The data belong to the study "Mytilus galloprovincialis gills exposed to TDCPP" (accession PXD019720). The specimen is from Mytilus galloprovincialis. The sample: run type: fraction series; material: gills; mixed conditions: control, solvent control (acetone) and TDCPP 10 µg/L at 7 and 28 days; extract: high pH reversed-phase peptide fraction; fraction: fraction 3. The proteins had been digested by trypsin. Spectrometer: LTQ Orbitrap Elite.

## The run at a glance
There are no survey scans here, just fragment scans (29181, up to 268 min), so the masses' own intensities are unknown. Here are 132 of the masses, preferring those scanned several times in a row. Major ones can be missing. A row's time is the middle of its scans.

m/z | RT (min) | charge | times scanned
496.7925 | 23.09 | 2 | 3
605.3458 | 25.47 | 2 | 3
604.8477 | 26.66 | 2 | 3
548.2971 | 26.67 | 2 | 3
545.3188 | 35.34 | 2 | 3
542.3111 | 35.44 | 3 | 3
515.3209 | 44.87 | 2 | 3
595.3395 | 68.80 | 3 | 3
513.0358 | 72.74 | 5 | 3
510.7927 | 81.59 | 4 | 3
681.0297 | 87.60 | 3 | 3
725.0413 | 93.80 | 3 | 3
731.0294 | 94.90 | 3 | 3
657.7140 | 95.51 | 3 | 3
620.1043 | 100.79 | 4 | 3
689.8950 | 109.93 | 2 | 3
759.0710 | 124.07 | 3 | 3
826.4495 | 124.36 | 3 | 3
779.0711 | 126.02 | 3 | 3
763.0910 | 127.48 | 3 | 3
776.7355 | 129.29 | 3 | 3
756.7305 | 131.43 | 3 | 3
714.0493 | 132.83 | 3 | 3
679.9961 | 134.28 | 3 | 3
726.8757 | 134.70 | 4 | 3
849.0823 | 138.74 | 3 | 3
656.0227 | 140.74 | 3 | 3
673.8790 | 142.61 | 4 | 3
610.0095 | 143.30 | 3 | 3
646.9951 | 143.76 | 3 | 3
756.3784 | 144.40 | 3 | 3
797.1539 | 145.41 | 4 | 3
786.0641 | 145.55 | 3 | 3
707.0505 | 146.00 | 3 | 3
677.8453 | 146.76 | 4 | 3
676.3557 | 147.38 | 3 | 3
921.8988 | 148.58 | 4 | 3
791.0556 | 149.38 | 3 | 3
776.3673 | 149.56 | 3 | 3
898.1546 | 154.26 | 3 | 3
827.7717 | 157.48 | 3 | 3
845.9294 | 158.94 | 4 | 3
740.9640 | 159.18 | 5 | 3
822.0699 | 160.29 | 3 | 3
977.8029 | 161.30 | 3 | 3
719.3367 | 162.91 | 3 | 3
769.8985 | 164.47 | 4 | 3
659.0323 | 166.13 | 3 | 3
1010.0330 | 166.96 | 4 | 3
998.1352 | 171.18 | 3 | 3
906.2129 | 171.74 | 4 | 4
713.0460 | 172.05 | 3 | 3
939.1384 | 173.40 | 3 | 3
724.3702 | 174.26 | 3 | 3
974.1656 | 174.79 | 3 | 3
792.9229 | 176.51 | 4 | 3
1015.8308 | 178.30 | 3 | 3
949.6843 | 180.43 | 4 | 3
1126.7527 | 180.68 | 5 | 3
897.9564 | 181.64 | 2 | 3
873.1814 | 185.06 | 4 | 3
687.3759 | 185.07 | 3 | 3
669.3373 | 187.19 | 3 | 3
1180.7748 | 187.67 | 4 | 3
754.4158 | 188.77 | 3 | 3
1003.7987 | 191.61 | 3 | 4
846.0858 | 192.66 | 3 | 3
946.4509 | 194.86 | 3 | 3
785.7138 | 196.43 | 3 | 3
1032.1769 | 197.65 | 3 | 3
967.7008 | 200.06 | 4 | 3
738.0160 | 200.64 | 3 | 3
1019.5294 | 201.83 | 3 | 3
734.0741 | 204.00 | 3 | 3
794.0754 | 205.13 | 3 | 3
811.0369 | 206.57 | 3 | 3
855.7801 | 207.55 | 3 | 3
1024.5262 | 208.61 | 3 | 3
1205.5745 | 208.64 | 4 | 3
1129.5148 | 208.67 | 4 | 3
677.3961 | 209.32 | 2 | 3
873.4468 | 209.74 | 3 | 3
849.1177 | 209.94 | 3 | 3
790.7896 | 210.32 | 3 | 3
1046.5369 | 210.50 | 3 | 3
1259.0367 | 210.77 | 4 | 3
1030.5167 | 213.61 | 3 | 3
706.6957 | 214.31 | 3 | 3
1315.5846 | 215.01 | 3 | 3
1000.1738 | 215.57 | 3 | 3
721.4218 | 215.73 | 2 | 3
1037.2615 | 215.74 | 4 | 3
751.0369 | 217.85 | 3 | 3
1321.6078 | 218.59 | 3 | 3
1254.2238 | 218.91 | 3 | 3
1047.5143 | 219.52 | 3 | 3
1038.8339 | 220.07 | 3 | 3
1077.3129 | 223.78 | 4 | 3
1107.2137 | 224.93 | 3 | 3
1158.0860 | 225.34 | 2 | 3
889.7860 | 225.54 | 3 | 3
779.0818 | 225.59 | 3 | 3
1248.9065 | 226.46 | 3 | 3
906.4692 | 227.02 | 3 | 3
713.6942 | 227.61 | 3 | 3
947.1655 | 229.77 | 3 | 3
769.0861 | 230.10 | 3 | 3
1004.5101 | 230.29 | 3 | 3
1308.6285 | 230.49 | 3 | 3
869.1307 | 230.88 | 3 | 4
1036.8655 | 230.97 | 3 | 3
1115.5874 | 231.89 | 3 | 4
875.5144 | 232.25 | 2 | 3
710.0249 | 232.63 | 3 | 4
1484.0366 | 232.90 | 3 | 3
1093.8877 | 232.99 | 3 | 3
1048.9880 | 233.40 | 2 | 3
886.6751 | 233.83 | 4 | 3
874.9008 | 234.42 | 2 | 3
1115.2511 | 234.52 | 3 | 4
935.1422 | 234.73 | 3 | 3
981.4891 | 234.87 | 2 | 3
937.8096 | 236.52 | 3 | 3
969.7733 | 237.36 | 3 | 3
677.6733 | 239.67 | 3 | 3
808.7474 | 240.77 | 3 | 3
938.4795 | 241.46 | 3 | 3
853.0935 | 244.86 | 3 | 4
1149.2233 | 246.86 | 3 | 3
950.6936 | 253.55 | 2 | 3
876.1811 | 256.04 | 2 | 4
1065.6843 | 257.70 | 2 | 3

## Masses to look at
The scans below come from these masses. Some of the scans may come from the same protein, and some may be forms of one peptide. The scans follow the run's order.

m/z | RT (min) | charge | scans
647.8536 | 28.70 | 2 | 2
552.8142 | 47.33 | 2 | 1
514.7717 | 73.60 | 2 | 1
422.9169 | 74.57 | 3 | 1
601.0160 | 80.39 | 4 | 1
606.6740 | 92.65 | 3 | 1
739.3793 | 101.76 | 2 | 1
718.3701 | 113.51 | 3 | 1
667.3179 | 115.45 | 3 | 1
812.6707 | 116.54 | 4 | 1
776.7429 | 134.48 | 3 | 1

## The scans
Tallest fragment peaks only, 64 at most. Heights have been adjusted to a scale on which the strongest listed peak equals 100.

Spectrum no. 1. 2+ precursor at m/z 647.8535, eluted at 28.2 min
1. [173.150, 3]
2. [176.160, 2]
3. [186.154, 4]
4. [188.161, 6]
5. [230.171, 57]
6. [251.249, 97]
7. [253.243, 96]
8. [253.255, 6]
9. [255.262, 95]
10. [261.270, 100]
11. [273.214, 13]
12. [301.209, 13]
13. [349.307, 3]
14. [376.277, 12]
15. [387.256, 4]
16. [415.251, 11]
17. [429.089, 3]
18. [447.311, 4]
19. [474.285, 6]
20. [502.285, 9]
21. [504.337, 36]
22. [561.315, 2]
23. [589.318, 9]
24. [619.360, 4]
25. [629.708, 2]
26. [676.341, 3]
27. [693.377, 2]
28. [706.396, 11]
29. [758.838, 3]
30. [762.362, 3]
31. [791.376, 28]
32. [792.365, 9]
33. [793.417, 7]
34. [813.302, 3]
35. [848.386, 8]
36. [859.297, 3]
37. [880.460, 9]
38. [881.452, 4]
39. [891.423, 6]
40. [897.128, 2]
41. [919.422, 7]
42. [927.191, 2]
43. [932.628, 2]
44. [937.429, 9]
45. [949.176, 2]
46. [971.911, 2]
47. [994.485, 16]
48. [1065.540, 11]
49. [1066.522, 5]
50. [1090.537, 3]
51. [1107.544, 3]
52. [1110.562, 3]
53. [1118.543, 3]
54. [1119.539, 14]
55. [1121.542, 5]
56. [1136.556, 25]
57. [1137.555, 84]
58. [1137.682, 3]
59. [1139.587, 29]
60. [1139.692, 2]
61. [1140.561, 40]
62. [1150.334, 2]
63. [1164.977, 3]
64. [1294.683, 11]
First choice: [+229.1629]-ANSSSDGAK[+229.1629]
Assignment confidence: 0.99
Could also be: none in contention
Source protein: Cortactin (MGAL_10B060792, A0A8B6BP95)
Peak labels: 230.171 whole tag, 273.214 a1, 301.209 b1, 376.277 y1, 387.256 a2, 415.251 b2, 447.311 y2, 474.285 a3, 502.285 b3, 504.337 y3, 589.318 b4, 619.360 y4, 676.341 b5, 706.396 y5, 791.376 b6, 793.417 y6, 848.386 b7, 880.460 y7, 919.422 b8, 994.485 y8

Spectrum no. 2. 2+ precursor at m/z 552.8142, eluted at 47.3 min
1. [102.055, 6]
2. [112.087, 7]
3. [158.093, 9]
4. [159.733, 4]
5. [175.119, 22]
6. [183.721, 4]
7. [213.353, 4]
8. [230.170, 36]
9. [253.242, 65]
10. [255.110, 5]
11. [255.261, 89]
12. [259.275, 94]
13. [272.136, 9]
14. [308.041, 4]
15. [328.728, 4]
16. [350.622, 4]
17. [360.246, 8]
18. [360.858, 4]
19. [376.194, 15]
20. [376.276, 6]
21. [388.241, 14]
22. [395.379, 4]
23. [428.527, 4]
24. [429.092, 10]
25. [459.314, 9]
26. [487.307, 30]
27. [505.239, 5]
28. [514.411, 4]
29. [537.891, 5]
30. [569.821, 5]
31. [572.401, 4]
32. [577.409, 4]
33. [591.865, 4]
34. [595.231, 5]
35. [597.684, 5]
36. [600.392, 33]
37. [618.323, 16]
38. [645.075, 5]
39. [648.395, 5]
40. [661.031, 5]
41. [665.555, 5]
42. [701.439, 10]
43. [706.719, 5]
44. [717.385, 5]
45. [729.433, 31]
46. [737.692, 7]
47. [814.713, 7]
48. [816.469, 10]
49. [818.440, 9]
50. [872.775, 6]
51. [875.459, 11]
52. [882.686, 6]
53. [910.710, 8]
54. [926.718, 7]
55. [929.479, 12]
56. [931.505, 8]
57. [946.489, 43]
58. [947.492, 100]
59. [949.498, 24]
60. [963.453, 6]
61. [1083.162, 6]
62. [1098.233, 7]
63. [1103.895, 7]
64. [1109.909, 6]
First choice: [+229.1629]-GTVLESNR
Assignment confidence: 0.99
Could also be: none in contention
Source protein: AB hydrolase-1 domain-containing protein (MGAL_10B034097, A0A8B6CGV0)
Peak labels: 102.055 imm. E, 112.087 imm. R-NH3, 158.093 y1-NH3, 175.119 y1, 230.170 whole tag, 272.136 y2-NH3, 360.246 a2, 376.194 y3, 388.241 b2, 459.314 a3, 487.307 b3, 505.239 y4, 572.401 a4, 600.392 b4, 618.323 y5, 701.439 a5, 717.385 y6, 729.433 b5, 816.469 b6, 818.440 y7

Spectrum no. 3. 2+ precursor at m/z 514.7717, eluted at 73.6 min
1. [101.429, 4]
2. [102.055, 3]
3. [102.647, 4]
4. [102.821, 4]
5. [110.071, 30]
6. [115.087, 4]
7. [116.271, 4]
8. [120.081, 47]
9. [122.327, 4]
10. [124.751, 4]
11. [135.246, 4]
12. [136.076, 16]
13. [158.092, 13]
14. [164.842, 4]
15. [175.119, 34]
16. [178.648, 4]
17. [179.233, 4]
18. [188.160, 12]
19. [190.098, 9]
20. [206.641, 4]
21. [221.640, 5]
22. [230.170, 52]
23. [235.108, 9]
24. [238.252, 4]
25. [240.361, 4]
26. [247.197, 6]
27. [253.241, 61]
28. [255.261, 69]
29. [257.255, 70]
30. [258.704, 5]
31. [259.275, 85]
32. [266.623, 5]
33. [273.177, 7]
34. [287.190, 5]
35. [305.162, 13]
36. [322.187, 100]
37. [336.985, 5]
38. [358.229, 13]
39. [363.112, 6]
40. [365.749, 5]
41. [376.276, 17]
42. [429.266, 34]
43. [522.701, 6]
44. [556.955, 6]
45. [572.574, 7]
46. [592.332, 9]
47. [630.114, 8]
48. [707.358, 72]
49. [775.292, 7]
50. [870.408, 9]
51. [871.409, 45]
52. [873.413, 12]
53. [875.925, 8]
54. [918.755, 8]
First choice: [+229.1629]-GAAYDFR
Assignment confidence: 0.95
Could also be: none in contention
Source protein: Lysophospholipase III (MGAL_10B048861, A0A8B6FFE2)
Peak labels: 120.081 imm. F, 136.076 imm. Y, 158.092 y1-NH3, 175.119 y1, 230.170 whole tag, 287.190 b1, 305.162 y2-NH3, 322.187 y2, 358.229 b2, 429.266 b3, 592.332 b4, 707.358 b5

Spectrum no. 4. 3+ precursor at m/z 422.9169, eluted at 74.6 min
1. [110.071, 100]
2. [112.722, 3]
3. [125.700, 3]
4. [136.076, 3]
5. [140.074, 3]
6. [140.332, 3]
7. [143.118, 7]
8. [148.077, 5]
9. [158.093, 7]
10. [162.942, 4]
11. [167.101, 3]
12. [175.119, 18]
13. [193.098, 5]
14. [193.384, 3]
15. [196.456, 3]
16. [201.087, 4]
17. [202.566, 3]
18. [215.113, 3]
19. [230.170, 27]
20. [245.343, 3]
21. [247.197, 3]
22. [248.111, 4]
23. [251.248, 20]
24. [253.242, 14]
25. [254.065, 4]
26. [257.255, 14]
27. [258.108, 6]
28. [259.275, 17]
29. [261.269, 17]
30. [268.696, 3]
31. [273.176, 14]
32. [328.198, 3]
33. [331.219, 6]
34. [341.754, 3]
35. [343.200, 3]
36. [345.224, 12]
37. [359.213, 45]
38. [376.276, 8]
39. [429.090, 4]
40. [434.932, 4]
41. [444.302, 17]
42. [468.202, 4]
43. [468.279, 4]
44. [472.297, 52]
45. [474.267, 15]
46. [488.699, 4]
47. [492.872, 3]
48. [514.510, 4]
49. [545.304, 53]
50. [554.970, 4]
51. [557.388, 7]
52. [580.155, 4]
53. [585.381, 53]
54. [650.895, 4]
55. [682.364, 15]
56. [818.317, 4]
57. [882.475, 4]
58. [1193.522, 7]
First choice: [+229.1629]-EILHAEGIR
Assignment confidence: 0.99
Could also be: none in contention
Source protein: Solute carrier family 25 (Mitochondrial ornithine transporter) member 2/15 (MGAL_10B088496, A0A8B6BM49)
Peak labels: 110.071 imm. H, 158.093 y1-NH3, 175.119 y1, 201.087 internal-AE, 230.170 whole tag, 258.108 internal-AEG, 328.198 y3-NH3, 331.219 a1, 345.224 y3, 359.213 b1, 444.302 a2, 472.297 b2, 474.267 y4, 545.304 y5, 557.388 a3, 585.381 b3, 682.364 y6

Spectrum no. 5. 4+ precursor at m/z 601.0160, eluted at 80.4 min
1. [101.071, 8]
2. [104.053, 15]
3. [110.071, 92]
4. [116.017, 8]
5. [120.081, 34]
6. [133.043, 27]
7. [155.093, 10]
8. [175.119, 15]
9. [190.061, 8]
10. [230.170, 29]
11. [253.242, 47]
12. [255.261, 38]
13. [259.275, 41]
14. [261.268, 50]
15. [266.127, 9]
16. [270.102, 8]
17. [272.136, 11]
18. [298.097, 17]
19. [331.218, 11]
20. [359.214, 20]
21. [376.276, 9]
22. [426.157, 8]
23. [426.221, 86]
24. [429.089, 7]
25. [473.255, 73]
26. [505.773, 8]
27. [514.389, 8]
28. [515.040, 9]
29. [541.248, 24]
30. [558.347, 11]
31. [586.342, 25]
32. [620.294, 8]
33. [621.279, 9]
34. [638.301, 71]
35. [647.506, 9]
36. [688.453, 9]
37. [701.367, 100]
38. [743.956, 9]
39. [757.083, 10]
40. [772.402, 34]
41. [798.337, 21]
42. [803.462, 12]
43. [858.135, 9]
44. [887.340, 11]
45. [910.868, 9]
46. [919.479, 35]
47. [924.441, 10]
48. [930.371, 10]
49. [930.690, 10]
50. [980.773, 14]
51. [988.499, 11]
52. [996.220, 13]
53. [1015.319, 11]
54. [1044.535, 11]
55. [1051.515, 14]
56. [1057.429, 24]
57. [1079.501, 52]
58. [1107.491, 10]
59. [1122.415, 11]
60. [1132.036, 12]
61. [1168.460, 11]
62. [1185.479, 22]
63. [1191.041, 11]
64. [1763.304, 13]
First choice: [+229.1629]-ENLDAFC[+57.0215]HQQMC[+57.0215]PDHNR
Assignment confidence: 0.99
Could also be: none in contention
Source protein: Uncharacterized protein (MGAL_10B009204, A0A8B6ENC1)
Peak labels: 101.071 imm. Q, 104.053 imm. M, 110.071 imm. H, 120.081 imm. F, 133.043 imm. C(cam), 175.119 y1, 230.170 whole tag, 266.127 internal-HQ, 270.102 internal-C[+57.0215]H-CO, 272.136 y2-NH3, 298.097 internal-C[+57.0215]H, 331.218 a1, 359.214 b1, 426.157 internal-C[+57.0215]HQ, 426.221 y3, 473.255 b2, 541.248 y4, 558.347 a3, 586.342 b3, 620.294 y5-H2O, 621.279 y5-NH3, 638.301 y5, 701.367 b4, 772.402 b5, 798.337 y6, 919.479 b6, 1051.515 a7, 1057.429 y8, 1079.501 b7, 1168.460 y9-NH3, 1185.479 y9

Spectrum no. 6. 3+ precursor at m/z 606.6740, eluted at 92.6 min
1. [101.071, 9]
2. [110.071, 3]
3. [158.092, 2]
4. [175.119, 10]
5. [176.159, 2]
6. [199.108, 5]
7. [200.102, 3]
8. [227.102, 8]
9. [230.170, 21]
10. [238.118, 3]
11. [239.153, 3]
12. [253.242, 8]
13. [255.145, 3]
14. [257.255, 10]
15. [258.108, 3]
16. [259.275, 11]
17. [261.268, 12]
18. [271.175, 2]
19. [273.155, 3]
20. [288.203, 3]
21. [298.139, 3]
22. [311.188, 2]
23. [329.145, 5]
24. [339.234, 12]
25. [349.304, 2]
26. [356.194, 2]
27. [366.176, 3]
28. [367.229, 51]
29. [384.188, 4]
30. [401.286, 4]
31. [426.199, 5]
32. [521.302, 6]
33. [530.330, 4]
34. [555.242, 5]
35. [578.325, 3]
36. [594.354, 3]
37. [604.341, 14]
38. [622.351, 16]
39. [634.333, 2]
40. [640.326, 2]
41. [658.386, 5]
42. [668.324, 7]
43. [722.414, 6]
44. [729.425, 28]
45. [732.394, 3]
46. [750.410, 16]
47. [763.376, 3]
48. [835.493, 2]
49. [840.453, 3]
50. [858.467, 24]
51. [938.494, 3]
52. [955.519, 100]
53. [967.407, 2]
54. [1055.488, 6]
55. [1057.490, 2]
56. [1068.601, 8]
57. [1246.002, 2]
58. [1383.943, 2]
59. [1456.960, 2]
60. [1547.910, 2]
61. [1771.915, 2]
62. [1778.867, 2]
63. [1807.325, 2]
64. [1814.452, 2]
First choice: [+229.1629]-HPGTQLPEAQEIIR
Assignment confidence: 0.99
Could also be: none in contention
Source protein: Uncharacterized protein (MGAL_10B001404, A0A8B6CWY0)
Peak labels: 101.071 imm. Q, 110.071 imm. H, 158.092 y1-NH3, 175.119 y1, 199.108 internal-PE-CO, 200.102 internal-AQ, 227.102 internal-PE, 230.170 whole tag, 258.108 internal-QE, 271.175 y2-NH3, 288.203 y2, 298.139 internal-PEA, 329.145 internal-EAQ, 339.234 a1, 367.229 b1, 384.188 internal-PGTQ, 401.286 y3, 426.199 internal-PEAQ, 521.302 b3, 530.330 y4, 555.242 internal-PEAQE, 594.354 a4, 604.341 b4-H2O, 622.351 b4, 658.386 y5, 668.324 internal-PEAQEI, 722.414 a5, 729.425 y6, 732.394 b5-H2O, 750.410 b5, 840.453 y7-H2O, 858.467 y7, 938.494 y8-NH3, 955.519 y8, 1068.601 y9

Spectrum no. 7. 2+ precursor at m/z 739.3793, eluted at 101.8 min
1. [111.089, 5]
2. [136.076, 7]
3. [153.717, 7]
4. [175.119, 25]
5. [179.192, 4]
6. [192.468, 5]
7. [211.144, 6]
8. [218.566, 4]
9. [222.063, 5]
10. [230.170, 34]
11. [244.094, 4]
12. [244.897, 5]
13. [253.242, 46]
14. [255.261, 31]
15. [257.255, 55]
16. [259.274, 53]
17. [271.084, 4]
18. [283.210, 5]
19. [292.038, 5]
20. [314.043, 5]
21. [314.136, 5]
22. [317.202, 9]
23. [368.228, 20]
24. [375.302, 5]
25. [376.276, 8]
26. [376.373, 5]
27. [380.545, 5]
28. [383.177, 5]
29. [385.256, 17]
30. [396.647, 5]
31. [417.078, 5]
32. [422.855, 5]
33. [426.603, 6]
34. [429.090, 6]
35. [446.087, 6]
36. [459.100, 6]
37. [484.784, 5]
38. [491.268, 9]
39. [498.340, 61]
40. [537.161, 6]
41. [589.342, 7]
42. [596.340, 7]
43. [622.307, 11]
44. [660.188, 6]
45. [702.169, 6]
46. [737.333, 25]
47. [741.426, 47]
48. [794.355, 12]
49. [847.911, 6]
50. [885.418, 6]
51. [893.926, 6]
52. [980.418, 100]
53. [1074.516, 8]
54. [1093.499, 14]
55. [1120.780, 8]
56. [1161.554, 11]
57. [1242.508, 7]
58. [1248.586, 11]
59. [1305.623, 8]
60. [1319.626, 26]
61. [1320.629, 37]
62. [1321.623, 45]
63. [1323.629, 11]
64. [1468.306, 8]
First choice: [+229.1629]-SSSMDGADIPLR
Assignment confidence: 0.99
Could also be: none in contention
Source protein: Uncharacterized protein (MGAL_10B087404, A0A8B6FSV1)
Peak labels: 175.119 y1, 230.170 whole tag, 244.094 internal-DGA, 317.202 b1, 368.228 y3-NH3, 385.256 y3, 491.268 b3, 498.340 y4, 596.340 y5-NH3, 622.307 b4, 737.333 b5, 741.426 y7, 794.355 b6, 980.418 b8, 1074.516 y10, 1093.499 b9, 1161.554 y11

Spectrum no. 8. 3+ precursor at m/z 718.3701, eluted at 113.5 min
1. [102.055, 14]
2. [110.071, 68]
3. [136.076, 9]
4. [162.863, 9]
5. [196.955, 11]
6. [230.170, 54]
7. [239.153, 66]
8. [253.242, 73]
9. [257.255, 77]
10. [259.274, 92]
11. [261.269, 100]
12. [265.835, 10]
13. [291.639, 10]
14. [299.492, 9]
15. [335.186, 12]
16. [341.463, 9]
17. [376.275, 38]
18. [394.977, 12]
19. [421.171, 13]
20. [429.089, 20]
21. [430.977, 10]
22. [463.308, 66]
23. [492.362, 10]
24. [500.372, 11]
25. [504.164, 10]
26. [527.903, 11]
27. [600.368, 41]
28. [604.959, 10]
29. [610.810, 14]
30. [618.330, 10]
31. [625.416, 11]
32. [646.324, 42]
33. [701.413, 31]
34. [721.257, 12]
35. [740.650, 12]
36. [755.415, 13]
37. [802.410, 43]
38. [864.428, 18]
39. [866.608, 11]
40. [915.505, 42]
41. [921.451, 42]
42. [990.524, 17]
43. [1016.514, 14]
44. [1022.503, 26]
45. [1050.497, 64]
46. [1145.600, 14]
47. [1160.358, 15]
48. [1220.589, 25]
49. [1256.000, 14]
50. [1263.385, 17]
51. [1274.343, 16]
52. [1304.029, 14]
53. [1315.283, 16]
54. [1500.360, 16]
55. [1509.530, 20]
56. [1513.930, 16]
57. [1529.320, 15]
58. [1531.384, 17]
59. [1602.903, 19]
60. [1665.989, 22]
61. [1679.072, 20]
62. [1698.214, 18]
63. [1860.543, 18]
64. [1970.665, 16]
First choice: [+229.1629]-AESEAFGELGMTTHSK[+229.1629]
Assignment confidence: 0.99
Could also be: none in contention
Source protein: Trifunctional enzyme subunit alpha, mitochondrial (MGAL_10B033388, A0A8B6CMG1)
Peak labels: 102.055 imm. E, 110.071 imm. H, 230.170 whole tag, 376.275 y1, 463.308 y2, 600.368 y3, 618.330 a4, 646.324 b4, 701.413 y4, 864.428 b6, 921.451 b7, 990.524 y7, 1022.503 a8, 1050.497 b8, 1220.589 b10

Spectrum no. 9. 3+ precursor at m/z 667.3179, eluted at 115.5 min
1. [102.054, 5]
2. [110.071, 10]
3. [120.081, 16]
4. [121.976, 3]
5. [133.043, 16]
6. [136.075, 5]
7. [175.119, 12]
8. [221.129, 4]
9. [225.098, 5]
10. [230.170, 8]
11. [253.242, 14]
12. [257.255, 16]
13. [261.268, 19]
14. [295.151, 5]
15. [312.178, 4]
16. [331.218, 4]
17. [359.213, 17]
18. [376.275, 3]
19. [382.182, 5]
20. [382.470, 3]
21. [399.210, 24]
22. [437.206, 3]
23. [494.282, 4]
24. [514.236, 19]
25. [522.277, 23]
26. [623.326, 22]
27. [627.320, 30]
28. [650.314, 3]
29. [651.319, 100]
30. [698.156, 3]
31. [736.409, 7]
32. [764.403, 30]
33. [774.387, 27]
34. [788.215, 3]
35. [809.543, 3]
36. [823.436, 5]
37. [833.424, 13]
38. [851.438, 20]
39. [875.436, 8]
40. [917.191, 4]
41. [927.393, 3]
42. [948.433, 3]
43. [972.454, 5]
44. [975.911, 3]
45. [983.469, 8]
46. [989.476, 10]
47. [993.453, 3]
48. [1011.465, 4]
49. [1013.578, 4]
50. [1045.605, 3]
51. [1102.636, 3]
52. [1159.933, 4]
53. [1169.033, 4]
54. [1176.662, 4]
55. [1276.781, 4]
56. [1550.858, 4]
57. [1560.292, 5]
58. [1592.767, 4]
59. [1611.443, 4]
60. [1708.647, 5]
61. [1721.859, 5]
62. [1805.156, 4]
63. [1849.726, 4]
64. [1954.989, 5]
First choice: [+229.1629]-EYEISC[+57.0215]NTFLDSHR
Assignment confidence: 0.99
Could also be: none in contention
Source protein: Cilia- and flagella-associated protein 161 (MGAL_10B009340, A0A8B6F3H7)
Peak labels: 102.054 imm. E, 110.071 imm. H, 120.081 imm. F, 133.043 imm. C(cam), 136.075 imm. Y, 175.119 y1, 225.098 internal-SH, 230.170 whole tag, 295.151 y2-NH3, 312.178 y2, 331.218 a1, 359.213 b1, 382.182 y3-NH3, 399.210 y3, 494.282 a2, 514.236 y4, 522.277 b2, 623.326 a3, 627.320 y5, 651.319 b3, 736.409 a4, 764.403 b4, 774.387 y6, 823.436 a5, 833.424 b5-H2O, 851.438 b5, 875.436 y7, 972.454 y8-NH3, 983.469 a6, 989.476 y8, 993.453 b6-H2O, 1011.465 b6

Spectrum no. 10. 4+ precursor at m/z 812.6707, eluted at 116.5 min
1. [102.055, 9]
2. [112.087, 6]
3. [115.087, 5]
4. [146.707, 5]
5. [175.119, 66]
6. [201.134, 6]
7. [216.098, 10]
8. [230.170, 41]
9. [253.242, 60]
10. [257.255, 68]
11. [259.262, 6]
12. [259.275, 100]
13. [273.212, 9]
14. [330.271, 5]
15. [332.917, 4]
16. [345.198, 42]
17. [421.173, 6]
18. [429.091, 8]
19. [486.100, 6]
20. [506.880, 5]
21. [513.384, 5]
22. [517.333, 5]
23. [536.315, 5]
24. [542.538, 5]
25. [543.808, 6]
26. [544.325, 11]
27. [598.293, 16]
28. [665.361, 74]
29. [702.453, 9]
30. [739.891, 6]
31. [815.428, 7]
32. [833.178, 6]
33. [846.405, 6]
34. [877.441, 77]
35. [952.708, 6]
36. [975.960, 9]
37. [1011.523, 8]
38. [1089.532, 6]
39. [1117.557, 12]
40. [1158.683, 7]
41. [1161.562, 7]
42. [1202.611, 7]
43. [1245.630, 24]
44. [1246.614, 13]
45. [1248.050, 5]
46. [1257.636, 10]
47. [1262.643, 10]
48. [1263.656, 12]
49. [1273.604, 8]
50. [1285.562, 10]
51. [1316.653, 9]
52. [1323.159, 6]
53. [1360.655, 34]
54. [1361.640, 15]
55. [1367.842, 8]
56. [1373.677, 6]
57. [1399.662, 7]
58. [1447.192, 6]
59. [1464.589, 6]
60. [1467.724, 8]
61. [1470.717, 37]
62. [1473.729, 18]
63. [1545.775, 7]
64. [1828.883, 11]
First choice: [+229.1629]-DK[+229.1629]PQGSNIDESQLDGATRPDFTLER
Assignment confidence: 0.90
Could also be: none in contention
Source protein: Uncharacterized protein (MGAL_10B009204, A0A8B6ENC1)
Peak labels: 102.055 imm. E, 112.087 imm. R-NH3, 175.119 y1, 230.170 whole tag, 345.198 b1, 536.315 b6 2+, 665.361 y5, 702.453 b2, 815.428 b11 2+, 877.441 y7, 1117.557 y9-NH3, 1245.630 y11-NH3, 1262.643 y11, 1263.656 y11 M+1, 1273.604 y23 2+, 1360.655 y12-NH3, 1473.729 y13-NH3

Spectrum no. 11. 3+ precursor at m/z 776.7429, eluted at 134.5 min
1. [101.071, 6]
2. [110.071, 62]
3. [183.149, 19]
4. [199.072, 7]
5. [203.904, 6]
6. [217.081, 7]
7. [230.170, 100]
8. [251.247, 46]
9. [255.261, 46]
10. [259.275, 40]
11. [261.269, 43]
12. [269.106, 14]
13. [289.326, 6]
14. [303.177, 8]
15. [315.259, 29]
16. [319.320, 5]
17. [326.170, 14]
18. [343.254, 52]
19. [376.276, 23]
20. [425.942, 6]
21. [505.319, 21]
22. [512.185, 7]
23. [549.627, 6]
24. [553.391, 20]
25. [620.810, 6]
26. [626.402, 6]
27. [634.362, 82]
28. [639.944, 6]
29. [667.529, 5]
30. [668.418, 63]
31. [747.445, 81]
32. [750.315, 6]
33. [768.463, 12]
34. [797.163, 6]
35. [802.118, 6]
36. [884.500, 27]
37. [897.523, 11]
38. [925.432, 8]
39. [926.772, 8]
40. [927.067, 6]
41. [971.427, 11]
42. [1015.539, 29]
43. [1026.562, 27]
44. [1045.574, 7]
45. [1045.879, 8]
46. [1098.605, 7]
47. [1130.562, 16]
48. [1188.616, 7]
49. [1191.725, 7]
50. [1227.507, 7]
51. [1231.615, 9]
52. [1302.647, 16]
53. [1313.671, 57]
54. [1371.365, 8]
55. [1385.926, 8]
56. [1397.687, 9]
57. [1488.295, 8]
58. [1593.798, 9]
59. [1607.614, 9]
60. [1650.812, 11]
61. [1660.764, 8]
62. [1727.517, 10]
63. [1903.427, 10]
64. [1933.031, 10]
First choice: [+229.1629]-IPIDTQEATDMHLEEK[+229.1629]
Assignment confidence: 0.99
Could also be: none in contention
Source protein: Uncharacterized protein (MGAL_10B059633, A0A8B6HTR7)
Peak labels: 101.071 imm. Q, 110.071 imm. H, 199.072 internal-DT-H2O, 217.081 internal-DT, 230.170 whole tag, 269.106 internal-MH, 315.259 a1, 326.170 internal-PID, 343.254 b1, 376.276 y1, 505.319 y2, 553.391 b3, 634.362 y3, 668.418 b4, 747.445 y4, 884.500 y5, 897.523 b6, 1015.539 y6, 1026.562 b7, 1130.562 y7, 1231.615 y8, 1302.647 y9, 1313.671 b10

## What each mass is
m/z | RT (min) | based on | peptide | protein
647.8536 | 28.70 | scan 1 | [+229.1629]-ANSSSDGAK[+229.1629] | Cortactin (A0A8B6BP95)
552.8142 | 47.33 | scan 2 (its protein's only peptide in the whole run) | [+229.1629]-GTVLESNR | AB hydrolase-1 domain-containing protein (A0A8B6CGV0) (rests on one peptide)
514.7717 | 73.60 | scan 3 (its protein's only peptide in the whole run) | [+229.1629]-GAAYDFR | Lysophospholipase III (A0A8B6FFE2) (rests on one peptide)
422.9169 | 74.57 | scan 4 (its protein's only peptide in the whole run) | [+229.1629]-EILHAEGIR | Solute carrier family 25 (Mitochondrial ornithine transporter) member 2/15 (A0A8B6BM49) (rests on one peptide)
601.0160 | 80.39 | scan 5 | [+229.1629]-ENLDAFC[+57.0215]HQQMC[+57.0215]PDHNR | Uncharacterized protein (A0A8B6ENC1)
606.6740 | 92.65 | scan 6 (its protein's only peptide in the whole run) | [+229.1629]-HPGTQLPEAQEIIR | Uncharacterized protein (A0A8B6CWY0) (rests on one peptide)
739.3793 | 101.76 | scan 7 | [+229.1629]-SSSMDGADIPLR | Uncharacterized protein (A0A8B6FSV1)
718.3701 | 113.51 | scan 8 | [+229.1629]-AESEAFGELGMTTHSK[+229.1629] | Trifunctional enzyme subunit alpha, mitochondrial (A0A8B6CMG1)
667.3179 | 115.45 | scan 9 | [+229.1629]-EYEISC[+57.0215]NTFLDSHR | Cilia- and flagella-associated protein 161 (A0A8B6F3H7)
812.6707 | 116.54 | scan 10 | [+229.1629]-DK[+229.1629]PQGSNIDESQLDGATRPDFTLER | Uncharacterized protein (A0A8B6ENC1)
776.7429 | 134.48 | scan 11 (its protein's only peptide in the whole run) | [+229.1629]-IPIDTQEATDMHLEEK[+229.1629] | Uncharacterized protein (A0A8B6HTR7) (rests on one peptide)

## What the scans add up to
- Scans 5 and 10: 2 peptides of Uncharacterized protein (MGAL_10B009204, A0A8B6ENC1). These scans cover residues 152-168 and 473-497 of its 691 residues.